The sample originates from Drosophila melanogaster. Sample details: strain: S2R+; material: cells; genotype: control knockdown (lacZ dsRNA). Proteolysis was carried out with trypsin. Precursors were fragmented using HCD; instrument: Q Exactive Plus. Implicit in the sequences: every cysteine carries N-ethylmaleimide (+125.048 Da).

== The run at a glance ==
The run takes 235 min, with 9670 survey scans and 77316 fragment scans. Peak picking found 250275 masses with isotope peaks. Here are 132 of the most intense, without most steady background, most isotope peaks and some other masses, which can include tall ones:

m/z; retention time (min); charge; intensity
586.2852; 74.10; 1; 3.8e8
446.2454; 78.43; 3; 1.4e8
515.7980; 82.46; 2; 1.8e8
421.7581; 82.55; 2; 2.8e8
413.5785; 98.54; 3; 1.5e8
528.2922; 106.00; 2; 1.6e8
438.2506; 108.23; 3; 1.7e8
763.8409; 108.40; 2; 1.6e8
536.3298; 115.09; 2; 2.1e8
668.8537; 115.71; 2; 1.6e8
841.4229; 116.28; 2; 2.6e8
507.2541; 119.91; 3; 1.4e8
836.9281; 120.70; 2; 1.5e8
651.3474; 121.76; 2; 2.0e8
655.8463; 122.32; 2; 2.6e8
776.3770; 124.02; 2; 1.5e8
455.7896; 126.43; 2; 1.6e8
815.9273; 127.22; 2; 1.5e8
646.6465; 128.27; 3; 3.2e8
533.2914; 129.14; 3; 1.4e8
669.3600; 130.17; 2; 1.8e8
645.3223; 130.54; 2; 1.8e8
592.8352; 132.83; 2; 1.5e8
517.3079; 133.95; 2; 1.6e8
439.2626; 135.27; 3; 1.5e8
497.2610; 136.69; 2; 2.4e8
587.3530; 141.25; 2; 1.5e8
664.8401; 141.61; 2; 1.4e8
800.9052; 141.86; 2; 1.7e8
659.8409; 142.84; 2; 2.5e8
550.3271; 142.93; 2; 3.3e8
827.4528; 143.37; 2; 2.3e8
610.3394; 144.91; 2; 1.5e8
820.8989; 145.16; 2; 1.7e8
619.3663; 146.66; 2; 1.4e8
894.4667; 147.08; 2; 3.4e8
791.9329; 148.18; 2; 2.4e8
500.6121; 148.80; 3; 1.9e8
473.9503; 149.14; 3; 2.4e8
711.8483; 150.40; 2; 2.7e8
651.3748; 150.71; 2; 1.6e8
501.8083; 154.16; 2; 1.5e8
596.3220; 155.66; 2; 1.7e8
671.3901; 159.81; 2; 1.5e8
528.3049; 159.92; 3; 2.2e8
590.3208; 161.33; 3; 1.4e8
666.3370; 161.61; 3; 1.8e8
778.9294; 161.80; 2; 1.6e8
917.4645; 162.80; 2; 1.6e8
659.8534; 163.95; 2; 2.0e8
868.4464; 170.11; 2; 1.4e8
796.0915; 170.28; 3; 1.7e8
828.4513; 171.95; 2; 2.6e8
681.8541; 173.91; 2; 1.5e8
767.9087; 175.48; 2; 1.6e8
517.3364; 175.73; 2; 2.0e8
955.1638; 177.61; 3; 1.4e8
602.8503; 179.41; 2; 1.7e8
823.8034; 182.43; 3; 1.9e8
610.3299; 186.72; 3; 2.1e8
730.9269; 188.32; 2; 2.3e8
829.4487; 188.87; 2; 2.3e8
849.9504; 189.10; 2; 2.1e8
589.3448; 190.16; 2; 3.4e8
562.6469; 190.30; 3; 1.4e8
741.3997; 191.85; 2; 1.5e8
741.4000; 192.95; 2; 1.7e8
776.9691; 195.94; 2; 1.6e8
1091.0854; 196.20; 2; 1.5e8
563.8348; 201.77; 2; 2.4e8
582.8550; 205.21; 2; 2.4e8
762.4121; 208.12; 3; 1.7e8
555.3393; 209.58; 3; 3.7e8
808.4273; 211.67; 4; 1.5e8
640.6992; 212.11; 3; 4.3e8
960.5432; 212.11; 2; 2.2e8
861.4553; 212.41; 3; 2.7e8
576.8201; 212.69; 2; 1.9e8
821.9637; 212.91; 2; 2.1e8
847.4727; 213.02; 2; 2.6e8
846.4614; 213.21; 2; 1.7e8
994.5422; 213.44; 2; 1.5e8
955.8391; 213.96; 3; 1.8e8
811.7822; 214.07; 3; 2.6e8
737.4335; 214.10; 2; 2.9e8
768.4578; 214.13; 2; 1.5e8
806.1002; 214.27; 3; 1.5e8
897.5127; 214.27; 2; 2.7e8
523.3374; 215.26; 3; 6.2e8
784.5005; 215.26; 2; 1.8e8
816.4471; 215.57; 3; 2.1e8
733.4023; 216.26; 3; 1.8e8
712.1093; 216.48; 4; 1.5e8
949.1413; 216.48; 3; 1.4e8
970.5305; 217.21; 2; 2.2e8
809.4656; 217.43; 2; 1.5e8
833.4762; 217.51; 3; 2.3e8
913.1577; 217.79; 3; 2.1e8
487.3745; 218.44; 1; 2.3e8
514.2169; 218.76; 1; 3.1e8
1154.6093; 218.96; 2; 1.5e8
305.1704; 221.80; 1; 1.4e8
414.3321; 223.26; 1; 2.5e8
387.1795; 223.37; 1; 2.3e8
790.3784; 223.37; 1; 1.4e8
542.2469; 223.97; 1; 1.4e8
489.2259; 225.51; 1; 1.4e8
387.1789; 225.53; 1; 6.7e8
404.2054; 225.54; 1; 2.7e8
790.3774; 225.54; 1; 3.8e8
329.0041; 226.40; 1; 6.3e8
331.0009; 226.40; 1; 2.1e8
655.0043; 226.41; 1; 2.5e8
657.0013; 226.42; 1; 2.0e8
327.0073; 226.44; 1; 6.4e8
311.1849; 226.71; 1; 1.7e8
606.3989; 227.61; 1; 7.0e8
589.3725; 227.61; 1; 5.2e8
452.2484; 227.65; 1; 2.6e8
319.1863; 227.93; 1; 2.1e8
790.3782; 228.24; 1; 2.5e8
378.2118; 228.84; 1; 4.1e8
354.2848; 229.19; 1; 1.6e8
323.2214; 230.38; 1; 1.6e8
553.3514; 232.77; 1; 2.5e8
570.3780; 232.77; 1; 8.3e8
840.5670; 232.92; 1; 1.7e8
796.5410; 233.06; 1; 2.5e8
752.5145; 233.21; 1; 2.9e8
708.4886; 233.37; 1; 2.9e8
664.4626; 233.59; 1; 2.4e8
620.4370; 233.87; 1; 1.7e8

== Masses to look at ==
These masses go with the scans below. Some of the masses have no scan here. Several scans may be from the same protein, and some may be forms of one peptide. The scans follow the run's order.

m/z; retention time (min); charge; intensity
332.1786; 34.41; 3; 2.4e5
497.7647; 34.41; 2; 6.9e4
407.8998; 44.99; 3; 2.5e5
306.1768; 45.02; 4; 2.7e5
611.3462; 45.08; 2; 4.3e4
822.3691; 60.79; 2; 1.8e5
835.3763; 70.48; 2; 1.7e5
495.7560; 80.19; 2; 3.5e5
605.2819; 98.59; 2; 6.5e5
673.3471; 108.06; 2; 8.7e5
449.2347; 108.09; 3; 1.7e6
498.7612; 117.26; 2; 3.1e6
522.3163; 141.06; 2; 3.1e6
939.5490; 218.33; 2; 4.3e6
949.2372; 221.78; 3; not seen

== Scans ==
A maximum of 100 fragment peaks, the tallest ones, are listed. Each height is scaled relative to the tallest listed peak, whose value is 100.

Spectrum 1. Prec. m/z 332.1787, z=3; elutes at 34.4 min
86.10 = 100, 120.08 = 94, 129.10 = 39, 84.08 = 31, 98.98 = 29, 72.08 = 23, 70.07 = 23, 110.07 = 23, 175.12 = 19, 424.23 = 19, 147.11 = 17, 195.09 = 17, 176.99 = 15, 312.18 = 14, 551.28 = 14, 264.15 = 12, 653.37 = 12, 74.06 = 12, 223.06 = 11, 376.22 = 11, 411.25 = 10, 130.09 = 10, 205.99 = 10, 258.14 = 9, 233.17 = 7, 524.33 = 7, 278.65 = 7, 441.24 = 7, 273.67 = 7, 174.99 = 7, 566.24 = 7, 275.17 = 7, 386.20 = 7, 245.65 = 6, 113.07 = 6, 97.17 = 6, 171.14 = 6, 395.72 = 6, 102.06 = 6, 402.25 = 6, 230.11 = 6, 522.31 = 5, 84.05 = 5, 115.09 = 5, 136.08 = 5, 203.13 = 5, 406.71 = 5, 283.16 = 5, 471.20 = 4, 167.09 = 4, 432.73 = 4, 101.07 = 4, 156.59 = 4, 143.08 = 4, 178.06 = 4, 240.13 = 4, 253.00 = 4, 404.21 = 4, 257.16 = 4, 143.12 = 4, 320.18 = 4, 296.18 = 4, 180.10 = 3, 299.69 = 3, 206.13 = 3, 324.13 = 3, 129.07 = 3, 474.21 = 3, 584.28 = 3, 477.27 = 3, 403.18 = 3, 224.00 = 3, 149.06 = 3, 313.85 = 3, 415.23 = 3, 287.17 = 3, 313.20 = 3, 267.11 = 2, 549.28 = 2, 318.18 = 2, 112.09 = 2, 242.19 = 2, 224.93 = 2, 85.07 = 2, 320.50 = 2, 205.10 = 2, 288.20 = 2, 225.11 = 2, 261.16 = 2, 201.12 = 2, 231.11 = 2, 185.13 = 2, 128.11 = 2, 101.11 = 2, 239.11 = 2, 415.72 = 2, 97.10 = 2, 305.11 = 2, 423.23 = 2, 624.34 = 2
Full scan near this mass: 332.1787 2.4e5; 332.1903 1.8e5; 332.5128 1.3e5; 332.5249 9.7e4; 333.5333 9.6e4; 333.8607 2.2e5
Assignment: FGHEIVHR
How sure: secure, 99%
Source protein: FI19823p1 (PIG-G, A1Z705)
What each peak is:
- y(1), 175.12
- y(2), 312.18
- y(2)^2, 156.59
- y(3), 411.25
- y(3)^2, 206.13
- y(4), 524.33
- y(5), 653.37
- y(6)^2, 395.72
- y(6)^3, 264.15
- y(7)^2, 424.23
- y(7)^3, 283.16
- b(2), 205.10
- b(4), 471.20
- b(5), 584.28
- y(5)-H2O^2, 318.18
- y(7)-H2O^2, 415.23
- GH-CO internal, 167.09
- GH internal, 195.09
- HE-CO internal, 239.11
- HE internal, 267.11
- GHE internal, 324.13
- imm. V, 72.08
- imm. E-H2O, 84.05
- imm. L/I, 86.10
- imm. E, 102.06
- imm. H, 110.07
- imm. R-NH3, 112.09
- imm. F, 120.08

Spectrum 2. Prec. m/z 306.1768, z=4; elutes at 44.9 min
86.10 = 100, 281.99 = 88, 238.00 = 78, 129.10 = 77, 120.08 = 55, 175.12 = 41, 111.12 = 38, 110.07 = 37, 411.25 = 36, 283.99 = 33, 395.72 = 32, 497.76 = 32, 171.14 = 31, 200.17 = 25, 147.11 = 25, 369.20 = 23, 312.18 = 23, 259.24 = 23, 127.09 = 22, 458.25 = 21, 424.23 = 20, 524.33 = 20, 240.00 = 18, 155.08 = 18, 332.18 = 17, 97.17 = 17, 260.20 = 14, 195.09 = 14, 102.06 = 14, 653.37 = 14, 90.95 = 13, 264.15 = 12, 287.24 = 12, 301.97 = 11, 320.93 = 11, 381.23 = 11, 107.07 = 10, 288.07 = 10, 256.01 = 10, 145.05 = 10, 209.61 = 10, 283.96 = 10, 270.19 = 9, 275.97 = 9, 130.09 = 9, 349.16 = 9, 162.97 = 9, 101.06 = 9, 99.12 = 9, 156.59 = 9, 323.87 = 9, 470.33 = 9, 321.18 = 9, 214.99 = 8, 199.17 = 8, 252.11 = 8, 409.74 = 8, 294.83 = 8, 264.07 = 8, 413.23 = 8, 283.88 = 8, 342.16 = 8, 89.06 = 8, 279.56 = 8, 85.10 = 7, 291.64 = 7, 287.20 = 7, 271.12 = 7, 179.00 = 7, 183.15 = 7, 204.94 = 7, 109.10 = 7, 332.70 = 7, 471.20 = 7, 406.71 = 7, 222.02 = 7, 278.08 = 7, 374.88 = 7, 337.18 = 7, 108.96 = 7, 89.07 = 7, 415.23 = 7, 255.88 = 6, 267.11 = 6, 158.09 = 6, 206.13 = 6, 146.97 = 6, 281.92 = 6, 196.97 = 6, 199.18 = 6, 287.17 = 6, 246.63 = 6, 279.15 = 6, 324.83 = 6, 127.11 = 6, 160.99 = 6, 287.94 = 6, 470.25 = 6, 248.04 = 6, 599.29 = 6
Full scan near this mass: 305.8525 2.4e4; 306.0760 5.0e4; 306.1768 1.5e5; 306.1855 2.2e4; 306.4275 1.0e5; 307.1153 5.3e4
Against scan 1, the neutral mass is about 227.16 Da heavier. Shared peaks include that scan's y(2)^2, y(3), y(3)^2, y(4), y(5), y(6)^2, y(6)^3 and y(7)^2.
Assignment: VKFGHEIVHR
How sure: secure, 99%
Source protein: FI19823p1 (PIG-G, A1Z705)
What each peak is:
- y(1), 175.12
- y(2), 312.18
- y(2)^2, 156.59
- y(3), 411.25
- y(3)^2, 206.13
- y(4), 524.33
- y(5), 653.37
- y(6)^2, 395.72
- y(6)^3, 264.15
- y(7)^2, 424.23
- y(8)^2, 497.76
- y(8)^3, 332.18
- y(9)^3, 374.88
- y(1)-NH3, 158.09
- y(7)-H2O^2, 415.23
- FGH internal, 342.16
- KFGH internal, 470.25
- FGHE internal, 471.20
- imm. L/I, 86.10
- imm. E, 102.06
- imm. H, 110.07
- imm. F, 120.08

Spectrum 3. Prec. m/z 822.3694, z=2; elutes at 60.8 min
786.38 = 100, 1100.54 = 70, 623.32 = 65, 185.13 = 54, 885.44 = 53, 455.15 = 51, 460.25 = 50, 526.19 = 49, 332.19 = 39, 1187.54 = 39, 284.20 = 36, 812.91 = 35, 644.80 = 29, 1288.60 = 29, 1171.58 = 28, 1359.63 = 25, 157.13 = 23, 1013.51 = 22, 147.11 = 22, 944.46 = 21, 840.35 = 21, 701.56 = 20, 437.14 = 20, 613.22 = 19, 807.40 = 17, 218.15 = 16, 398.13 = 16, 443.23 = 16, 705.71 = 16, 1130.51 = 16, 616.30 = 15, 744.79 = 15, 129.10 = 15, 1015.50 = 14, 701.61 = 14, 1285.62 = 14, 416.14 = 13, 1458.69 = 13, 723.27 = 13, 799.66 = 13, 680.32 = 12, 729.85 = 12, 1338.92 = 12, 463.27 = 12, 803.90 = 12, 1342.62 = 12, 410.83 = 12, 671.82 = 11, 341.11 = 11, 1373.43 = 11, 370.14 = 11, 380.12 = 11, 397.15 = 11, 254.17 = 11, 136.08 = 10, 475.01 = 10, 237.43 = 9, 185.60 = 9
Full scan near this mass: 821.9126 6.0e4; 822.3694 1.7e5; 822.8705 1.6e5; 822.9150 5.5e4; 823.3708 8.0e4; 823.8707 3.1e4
Assignment: EGDGGGASQVYYQNAK
How sure: secure, 99%
Source protein: FI19823p1 (PIG-G, A1Z705)
What each peak is:
- y(1), 147.11
- y(2), 218.15
- y(3), 332.19
- y(4), 460.25
- y(5), 623.32
- y(6), 786.38
- y(7), 885.44
- y(8), 1013.51
- y(9), 1100.54
- y(10), 1171.58
- y(12), 1285.62
- y(13)^2, 671.82
- b(5), 416.14
- y(1)-H2O, 129.10
- y(4)-NH3, 443.23
- b(4)-H2O, 341.11
- b(5)-H2O, 398.13
- b(6)-H2O, 455.15
- b(7)-H2O, 526.19
- b(8)-H2O, 613.22
- b(10)-H2O, 840.35
- imm. Y, 136.08
Further peaks fit a co-eluting peptide: ALVATGDAHSHTSFTK (2+, m/z 821.91): b(2) 185.13, b(3) 284.20, y(7) 807.40, y(8) 944.46, y(9) 1015.50, y(11) 1187.54, y(12) 1288.60, y(13) 1359.63, y(14) 1458.69

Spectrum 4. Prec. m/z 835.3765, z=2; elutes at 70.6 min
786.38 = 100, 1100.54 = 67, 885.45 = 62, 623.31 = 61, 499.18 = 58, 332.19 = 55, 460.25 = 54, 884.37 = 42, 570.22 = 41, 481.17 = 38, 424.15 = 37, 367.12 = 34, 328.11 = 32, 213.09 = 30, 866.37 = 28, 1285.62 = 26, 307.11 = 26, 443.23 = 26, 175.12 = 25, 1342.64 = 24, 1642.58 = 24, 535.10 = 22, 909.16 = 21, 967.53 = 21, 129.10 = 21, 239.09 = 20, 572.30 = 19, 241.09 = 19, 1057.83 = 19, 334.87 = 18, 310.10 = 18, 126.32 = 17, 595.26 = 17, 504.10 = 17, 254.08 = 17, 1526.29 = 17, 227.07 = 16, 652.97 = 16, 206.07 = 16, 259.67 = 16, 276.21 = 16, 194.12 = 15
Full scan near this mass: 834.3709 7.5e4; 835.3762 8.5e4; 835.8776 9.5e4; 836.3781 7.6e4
Against scan 3, this peptide measures about 26.01 Da heavier. Recurring here: scan 3's y(3), y(4), y(5), y(6), y(7), y(9) and y(12).
Assignment: [+26.0157]-EGDGGGASQVYYQNAK
How sure: favoured, 80%
Not ruled out: other (outside chance, 20%)
Source protein: FI19823p1 (PIG-G, A1Z705), if the peptide is right
What each peak is:
- y(3), 332.19
- y(4), 460.25
- y(5), 623.31
- y(6), 786.38
- y(7), 885.45
- y(9), 1100.54
- y(12), 1285.62
- y(13), 1342.64
- b(2), 213.09
- b(3), 328.11
- b(6), 499.18
- b(7), 570.22
- b(10), 884.37
- y(1)-H2O, 129.10
- y(4)-NH3, 443.23
- b(3)-H2O, 310.10
- b(4)-H2O, 367.12
- b(5)-H2O, 424.15
- b(6)-H2O, 481.17
- b(10)-H2O, 866.37

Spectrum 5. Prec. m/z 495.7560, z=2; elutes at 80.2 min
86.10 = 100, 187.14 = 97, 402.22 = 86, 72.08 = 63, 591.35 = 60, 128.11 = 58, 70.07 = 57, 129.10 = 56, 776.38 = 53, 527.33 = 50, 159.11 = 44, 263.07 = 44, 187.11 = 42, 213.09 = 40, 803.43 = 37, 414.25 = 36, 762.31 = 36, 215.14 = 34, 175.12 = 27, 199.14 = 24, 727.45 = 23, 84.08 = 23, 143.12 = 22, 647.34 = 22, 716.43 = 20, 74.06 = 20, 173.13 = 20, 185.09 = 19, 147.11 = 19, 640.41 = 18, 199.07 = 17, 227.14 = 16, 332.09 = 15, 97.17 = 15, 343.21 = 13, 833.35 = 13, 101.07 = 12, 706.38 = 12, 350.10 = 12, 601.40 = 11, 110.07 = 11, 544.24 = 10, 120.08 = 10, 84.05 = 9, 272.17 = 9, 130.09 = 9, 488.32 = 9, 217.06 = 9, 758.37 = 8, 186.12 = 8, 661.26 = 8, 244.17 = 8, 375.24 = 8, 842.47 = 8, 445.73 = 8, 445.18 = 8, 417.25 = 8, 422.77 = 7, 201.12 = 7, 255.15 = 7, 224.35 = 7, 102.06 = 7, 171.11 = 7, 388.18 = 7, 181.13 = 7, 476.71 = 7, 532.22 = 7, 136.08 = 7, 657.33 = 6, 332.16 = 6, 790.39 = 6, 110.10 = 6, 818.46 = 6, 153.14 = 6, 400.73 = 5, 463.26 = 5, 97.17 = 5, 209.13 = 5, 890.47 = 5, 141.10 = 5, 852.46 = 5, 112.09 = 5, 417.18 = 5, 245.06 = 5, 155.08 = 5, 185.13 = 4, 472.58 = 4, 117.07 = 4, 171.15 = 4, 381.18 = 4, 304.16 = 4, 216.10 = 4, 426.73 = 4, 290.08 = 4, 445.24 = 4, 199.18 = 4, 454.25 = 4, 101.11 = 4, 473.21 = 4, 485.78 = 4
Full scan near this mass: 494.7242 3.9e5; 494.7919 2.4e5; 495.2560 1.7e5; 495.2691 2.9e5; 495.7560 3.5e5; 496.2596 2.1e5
Assignment: M[+15.9949]DSILAAPR selected as M+1
How sure: probable, 90%
Not ruled out: TLETELER (outside chance, 5%)
Source protein: Nuclear pore membrane glycoprotein 210 (Gp210, A1Z6H7)
What each peak is, taking the likeliest candidate:
- y(1), 175.12
- y(2), 272.17
- y(3), 343.21
- y(4), 414.25
- y(5), 527.33
- y(6), 640.41
- y(7), 727.45
- y(8), 842.47
- b(2), 263.07
- b(3), 350.10
- y(2)-NH3, 255.15
- b(2)-CH4SO, 199.07
- b(2)-H2O, 245.06
- b(3)-H2O, 332.09
- b(4)-H2O, 445.18
- p-CH4SO^2, 463.26
- imm. P, 70.07
- imm. L/I, 86.10
- imm. R-NH3, 112.09
Further peaks fit a co-eluting peptide: SGKDLISLR (2+, m/z 494.79): y(3) 375.24, b(4) 388.18, y(4) 488.32, y(5) 601.40, y(6) 716.43

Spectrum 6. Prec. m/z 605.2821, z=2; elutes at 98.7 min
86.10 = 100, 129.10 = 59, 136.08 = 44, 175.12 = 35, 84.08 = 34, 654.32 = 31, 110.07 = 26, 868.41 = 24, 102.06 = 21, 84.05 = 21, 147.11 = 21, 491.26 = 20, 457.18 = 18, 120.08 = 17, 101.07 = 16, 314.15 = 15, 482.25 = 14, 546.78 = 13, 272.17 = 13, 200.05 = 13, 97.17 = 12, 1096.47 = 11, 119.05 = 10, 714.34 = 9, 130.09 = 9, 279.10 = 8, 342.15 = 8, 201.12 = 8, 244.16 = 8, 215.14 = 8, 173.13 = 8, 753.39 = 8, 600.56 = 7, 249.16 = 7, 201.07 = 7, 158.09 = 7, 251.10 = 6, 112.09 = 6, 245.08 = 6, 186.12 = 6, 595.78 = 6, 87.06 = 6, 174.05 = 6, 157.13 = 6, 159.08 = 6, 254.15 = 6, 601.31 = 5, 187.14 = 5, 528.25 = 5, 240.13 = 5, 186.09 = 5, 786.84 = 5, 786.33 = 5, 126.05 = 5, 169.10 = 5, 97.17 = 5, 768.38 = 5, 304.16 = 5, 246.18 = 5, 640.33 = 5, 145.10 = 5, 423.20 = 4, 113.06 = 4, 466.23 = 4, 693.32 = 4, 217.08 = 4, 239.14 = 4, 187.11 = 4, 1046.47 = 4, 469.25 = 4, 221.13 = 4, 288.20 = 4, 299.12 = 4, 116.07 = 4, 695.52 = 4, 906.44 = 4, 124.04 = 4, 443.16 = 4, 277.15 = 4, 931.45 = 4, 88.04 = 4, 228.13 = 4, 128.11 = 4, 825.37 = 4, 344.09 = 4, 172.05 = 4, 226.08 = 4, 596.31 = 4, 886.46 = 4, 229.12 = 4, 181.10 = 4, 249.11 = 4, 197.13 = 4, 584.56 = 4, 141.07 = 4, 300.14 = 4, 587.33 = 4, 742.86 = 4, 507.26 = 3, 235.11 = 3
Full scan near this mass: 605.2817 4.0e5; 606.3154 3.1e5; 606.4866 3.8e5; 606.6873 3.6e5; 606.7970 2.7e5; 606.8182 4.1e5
Assignment: LCDVYGTSAR
How sure: secure, 99%
Source protein: FI19823p1 (PIG-G, A1Z705)
What each peak is:
- y(1), 175.12
- y(5), 491.26
- y(6), 654.32
- y(7), 753.39
- y(8), 868.41
- y(9), 1096.47
- b(2), 342.15
- b(3), 457.18
- y(1)-NH3, 158.09
- a(2), 314.15
- CDV internal, 443.16
- imm. L/I, 86.10
- imm. D, 88.04
- imm. R-NH3, 112.09
- imm. Y, 136.08

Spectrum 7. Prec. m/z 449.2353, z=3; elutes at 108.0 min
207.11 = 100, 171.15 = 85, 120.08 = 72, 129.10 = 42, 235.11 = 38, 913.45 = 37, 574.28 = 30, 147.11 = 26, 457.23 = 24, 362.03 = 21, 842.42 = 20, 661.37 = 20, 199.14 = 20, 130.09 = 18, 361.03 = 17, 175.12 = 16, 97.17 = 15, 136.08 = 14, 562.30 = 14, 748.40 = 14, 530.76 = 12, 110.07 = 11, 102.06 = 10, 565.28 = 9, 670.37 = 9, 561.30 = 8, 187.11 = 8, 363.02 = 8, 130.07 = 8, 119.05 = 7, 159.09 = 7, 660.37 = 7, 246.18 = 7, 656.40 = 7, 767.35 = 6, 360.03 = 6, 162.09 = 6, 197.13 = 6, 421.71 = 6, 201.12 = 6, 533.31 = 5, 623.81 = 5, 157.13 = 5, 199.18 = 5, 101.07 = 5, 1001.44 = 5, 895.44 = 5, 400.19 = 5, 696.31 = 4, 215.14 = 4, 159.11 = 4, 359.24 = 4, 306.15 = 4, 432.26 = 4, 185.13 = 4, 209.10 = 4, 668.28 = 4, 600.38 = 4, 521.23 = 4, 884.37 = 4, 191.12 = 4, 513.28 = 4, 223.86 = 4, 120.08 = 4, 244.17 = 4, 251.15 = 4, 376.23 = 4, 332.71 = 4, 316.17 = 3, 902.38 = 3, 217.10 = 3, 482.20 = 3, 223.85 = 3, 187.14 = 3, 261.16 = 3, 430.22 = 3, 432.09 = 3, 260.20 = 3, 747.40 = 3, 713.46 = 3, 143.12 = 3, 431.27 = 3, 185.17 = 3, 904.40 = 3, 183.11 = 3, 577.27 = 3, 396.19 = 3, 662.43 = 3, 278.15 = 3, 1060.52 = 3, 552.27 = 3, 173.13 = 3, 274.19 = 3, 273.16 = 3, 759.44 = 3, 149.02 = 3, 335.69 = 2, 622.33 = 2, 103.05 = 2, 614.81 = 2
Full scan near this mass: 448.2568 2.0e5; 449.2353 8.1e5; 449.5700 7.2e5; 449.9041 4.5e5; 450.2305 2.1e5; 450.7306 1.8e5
Assignment: VVSFAGDHTWVK
How sure: secure, 99%
Source protein: FI19823p1 (PIG-G, A1Z705)
What each peak is:
- y(1), 147.11
- y(2), 246.18
- y(3), 432.26
- y(4), 533.31
- y(5), 670.37
- y(5)^2, 335.69
- y(7), 842.42
- y(7)^2, 421.71
- y(8), 913.45
- y(8)^2, 457.23
- y(9), 1060.52
- y(9)^2, 530.76
- y(10)^2, 574.28
- y(11)^2, 623.81
- b(2), 199.14
- b(6), 561.30
- y(1)-H2O, 129.10
- y(1)-NH3, 130.09
- y(8)-H2O, 895.44
- y(10)-H2O^2, 565.28
- y(11)-H2O^2, 614.81
- a(2), 171.15
- VS-CO internal, 159.11
- VS internal, 187.11
- SF-CO internal, 207.11
- SF-H2O internal, 217.10
- SF internal, 235.11
- SFA internal, 306.15
- imm. H, 110.07
- imm. F, 120.08
- imm. W, 159.09

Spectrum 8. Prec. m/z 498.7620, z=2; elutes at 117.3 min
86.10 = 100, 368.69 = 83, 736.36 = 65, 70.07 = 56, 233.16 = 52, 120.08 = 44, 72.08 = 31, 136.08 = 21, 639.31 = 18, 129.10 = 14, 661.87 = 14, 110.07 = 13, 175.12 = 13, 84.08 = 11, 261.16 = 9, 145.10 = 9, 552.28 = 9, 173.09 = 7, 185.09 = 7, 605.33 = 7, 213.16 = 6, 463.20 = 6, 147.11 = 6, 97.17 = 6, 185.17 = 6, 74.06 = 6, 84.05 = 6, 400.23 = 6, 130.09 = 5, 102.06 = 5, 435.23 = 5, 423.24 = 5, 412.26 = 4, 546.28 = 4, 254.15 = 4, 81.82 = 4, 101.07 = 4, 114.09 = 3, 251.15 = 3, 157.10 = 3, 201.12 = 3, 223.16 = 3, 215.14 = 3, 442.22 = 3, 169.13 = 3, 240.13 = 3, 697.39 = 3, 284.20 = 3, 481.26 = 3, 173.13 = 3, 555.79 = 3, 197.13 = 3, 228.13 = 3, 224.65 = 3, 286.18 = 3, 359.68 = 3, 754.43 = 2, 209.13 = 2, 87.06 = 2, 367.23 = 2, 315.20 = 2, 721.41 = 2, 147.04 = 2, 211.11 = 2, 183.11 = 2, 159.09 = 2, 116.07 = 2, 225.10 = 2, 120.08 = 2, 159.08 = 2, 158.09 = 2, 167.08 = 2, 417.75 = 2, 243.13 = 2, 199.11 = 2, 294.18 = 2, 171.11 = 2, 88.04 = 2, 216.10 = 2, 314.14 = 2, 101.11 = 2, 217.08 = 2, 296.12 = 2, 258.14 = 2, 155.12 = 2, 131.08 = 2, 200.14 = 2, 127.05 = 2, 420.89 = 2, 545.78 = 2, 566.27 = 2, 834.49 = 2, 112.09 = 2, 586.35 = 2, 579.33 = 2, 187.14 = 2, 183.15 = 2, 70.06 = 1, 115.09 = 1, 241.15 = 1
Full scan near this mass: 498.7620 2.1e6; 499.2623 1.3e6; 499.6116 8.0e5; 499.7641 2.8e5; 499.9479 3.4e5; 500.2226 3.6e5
Assignment: LFPSEFTR
How sure: probable, 90%
Source protein: FI19823p1 (PIG-G, A1Z705)
What each peak is:
- y(1), 175.12
- y(3), 423.24
- y(4), 552.28
- y(5), 639.31
- y(6), 736.36
- y(6)^2, 368.69
- y(7)^2, 442.22
- b(2), 261.16
- y(1)-NH3, 158.09
- y(6)-H2O^2, 359.68
- a(2), 233.16
- PS-CO internal, 157.10
- PS-H2O internal, 167.08
- PS internal, 185.09
- SE internal, 217.08
- PSE-H2O internal, 296.12
- PSE internal, 314.14
- imm. P, 70.06
- imm. T, 74.06
- imm. E-H2O, 84.05
- imm. L/I, 86.10
- imm. E, 102.06
- imm. R-NH3, 112.09
- imm. F, 120.08

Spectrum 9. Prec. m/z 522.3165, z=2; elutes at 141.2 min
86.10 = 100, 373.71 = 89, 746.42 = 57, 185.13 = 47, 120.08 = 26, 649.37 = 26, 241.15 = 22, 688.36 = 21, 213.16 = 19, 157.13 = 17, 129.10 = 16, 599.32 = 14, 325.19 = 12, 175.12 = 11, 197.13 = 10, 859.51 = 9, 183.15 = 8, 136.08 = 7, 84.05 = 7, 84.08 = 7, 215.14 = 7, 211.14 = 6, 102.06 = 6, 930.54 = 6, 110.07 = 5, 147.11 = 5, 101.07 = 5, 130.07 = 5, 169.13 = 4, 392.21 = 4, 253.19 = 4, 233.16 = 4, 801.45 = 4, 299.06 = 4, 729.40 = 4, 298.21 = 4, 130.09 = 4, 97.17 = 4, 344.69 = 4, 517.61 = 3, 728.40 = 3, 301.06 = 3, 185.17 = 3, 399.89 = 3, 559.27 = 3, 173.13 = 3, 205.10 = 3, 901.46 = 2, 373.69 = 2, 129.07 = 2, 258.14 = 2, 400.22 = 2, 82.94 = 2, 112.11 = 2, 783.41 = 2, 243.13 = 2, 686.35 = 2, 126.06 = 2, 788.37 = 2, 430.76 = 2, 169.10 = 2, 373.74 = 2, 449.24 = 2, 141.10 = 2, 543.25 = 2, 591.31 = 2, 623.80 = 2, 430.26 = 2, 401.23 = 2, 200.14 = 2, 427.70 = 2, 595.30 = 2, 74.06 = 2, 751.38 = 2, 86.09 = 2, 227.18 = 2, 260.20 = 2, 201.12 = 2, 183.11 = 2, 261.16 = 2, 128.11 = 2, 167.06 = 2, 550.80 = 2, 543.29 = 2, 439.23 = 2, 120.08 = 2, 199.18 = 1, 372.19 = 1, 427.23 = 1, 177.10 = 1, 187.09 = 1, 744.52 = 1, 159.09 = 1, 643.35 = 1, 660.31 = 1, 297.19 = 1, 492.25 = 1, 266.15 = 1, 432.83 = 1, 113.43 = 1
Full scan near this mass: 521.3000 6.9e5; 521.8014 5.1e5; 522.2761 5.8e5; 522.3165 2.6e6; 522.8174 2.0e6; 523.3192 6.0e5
Assignment: IALPPLYTR
How sure: probable, 90%
Source protein: FI19823p1 (PIG-G, A1Z705)
What each peak is:
- y(1), 175.12
- y(3), 439.23
- y(5), 649.37
- y(5)^2, 325.19
- y(6), 746.42
- y(6)^2, 373.71
- y(7), 859.51
- y(7)^2, 430.26
- y(8), 930.54
- b(2), 185.13
- b(3), 298.21
- y(6)-NH3, 729.40
- a(2), 157.13
- LP-CO internal, 183.15
- LP internal, 211.14
- imm. T, 74.06
- imm. L/I, 86.10
- imm. Y, 136.08
- y(7)^2+i, 430.76

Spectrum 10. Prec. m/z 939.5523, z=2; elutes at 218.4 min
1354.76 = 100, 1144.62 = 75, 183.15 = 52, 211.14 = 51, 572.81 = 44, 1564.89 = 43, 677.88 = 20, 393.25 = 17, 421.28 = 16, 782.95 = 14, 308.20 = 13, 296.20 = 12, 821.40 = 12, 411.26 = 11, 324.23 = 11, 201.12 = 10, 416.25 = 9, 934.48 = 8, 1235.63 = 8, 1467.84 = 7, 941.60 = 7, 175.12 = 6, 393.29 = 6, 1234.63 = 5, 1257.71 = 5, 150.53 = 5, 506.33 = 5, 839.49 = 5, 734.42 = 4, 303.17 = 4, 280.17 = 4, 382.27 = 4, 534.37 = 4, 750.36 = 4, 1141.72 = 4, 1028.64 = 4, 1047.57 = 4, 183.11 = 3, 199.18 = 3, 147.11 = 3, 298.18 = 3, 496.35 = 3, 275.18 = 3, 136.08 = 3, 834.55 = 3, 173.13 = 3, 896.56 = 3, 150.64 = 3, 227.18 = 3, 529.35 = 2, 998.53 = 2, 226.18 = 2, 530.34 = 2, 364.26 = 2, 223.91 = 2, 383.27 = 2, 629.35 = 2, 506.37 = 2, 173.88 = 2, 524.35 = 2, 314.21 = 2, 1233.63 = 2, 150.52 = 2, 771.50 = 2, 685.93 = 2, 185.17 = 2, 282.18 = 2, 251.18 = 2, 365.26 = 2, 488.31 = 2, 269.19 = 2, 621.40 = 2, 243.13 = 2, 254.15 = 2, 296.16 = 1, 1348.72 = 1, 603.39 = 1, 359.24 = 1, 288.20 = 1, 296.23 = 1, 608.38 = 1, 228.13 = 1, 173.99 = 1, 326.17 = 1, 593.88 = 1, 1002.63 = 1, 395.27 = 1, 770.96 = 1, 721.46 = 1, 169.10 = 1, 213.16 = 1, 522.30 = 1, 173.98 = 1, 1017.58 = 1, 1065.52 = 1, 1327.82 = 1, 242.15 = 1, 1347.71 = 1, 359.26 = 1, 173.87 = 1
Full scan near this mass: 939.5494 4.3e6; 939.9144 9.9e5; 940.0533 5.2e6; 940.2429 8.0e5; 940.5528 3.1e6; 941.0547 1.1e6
Assignment: ISIPLPLPLLACYAIR
How sure: secure, 99%
Source protein: FI19823p1 (PIG-G, A1Z705)
What each peak is:
- y(1), 175.12
- y(2), 288.20
- y(3), 359.24
- y(4), 522.30
- y(5), 750.36
- y(6), 821.40
- y(7), 934.48
- y(8), 1047.57
- y(9), 1144.62
- y(9)^2, 572.81
- y(10), 1257.71
- y(10)^2, 629.35
- y(11), 1354.76
- y(11)^2, 677.88
- y(12), 1467.84
- y(12)^2, 734.42
- y(13), 1564.89
- y(13)^2, 782.95
- y(14)^2, 839.49
- b(2), 201.12
- b(3), 314.21
- b(4), 411.26
- b(5), 524.35
- b(6), 621.40
- b(2)-H2O, 183.11
- b(3)-H2O, 296.20
- b(4)-H2O, 393.25
- b(5)-H2O, 506.33
- b(6)-H2O, 603.39
- a(2), 173.13
- a(4), 383.27
- a(5), 496.35
- IP-CO internal, 183.15
- LL-CO internal, 199.18
- IP internal, 211.14
- LL internal, 227.18
- SIP-H2O internal, 280.17
- SIP internal, 298.18
- PLP internal, 308.20
- IPL internal, 324.23
- PLLA internal, 395.27
- IPLP internal, 421.28
- PLPLL internal, 534.37
- imm. Y, 136.08

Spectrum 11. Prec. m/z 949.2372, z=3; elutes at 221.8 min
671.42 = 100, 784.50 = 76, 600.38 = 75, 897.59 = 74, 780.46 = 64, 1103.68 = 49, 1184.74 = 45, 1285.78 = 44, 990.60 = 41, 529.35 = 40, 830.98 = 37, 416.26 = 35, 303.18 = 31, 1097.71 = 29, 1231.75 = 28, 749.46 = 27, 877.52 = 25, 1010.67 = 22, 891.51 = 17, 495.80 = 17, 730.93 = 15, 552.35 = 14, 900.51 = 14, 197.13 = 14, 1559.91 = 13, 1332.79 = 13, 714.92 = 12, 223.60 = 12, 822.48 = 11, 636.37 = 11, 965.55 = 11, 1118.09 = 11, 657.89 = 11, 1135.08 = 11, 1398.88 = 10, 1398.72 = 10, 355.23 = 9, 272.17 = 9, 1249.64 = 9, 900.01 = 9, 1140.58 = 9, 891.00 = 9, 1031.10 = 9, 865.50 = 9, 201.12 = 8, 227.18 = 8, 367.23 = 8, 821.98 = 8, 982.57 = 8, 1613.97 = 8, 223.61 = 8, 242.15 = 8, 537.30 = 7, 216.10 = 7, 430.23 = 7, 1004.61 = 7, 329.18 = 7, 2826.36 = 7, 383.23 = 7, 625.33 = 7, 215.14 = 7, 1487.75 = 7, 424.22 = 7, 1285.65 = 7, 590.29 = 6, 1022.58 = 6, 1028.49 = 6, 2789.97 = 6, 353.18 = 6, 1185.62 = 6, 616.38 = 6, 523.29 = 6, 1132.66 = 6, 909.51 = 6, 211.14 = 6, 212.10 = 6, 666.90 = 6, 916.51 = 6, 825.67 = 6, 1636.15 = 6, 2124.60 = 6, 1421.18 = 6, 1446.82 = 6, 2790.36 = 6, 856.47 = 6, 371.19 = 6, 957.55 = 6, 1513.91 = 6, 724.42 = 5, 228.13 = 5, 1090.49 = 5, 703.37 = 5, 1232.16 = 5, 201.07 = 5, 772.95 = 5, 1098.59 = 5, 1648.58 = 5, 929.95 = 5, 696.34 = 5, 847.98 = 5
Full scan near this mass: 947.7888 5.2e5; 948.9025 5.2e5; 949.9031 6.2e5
Assignment: VPPTGALLQLLQTNLTSSLLLAALLQR selected as M+1
How sure: probable, 95%
Source protein: FI19823p1 (PIG-G, A1Z705)
What each peak is:
- y(2), 303.18
- y(3), 416.26
- y(4), 529.35
- y(5), 600.38
- y(6), 671.42
- y(7), 784.50
- y(8), 897.59
- y(9), 1010.67
- y(10), 1097.71
- y(11), 1184.74
- y(12), 1285.78
- y(13), 1398.88
- y(15), 1613.97
- b(2), 197.13
- b(6), 523.29
- b(7), 636.37
- b(8), 749.46
- b(9), 877.52
- b(10), 990.60
- b(11), 1103.68
- b(12), 1231.75
- b(13), 1332.79
- b(14), 1446.82
- b(15), 1559.91
- SL internal, 201.12
- LT internal, 215.14
- TN internal, 216.10
- LL internal, 227.18
- NL internal, 228.13
- LQ internal, 242.15
- TNL internal, 329.18
- PPTG internal, 353.18
- LLQ internal, 355.23
- PPTGA internal, 424.22
- TNLT internal, 430.23
- PPTGAL internal, 537.30

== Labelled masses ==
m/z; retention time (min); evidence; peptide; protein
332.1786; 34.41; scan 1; FGHEIVHR; PIG-G
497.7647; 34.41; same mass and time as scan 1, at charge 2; FGHEIVHR; PIG-G
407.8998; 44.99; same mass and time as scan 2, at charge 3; VKFGHEIVHR; PIG-G
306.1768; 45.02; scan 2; VKFGHEIVHR; PIG-G
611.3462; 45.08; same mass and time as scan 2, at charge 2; VKFGHEIVHR; PIG-G
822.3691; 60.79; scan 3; EGDGGGASQVYYQNAK; PIG-G
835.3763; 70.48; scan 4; [+26.0157]-EGDGGGASQVYYQNAK (uncertain); PIG-G, if the peptide is right
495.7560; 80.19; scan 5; M[+15.9949]DSILAAPR selected as M+1; Gp210
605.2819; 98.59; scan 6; LCDVYGTSAR; PIG-G
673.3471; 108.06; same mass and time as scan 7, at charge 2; VVSFAGDHTWVK; PIG-G
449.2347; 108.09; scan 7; VVSFAGDHTWVK; PIG-G
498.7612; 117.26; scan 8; LFPSEFTR; PIG-G
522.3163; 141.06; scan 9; IALPPLYTR; PIG-G
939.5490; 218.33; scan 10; ISIPLPLPLLACYAIR; PIG-G
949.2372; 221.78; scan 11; VPPTGALLQLLQTNLTSSLLLAALLQR selected as M+1; PIG-G

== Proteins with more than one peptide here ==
- Scans 1, 2, 3, 6, 7, 8, 9, 10 and 11: 9 peptides of FI19823p1 (PIG-G, A1Z705). These scans cover residues 147-166, 346-355, 378-393, 508-516, 520-535, 708-734 and 754-763 of its 927 residues. Scan 4 may belong here too.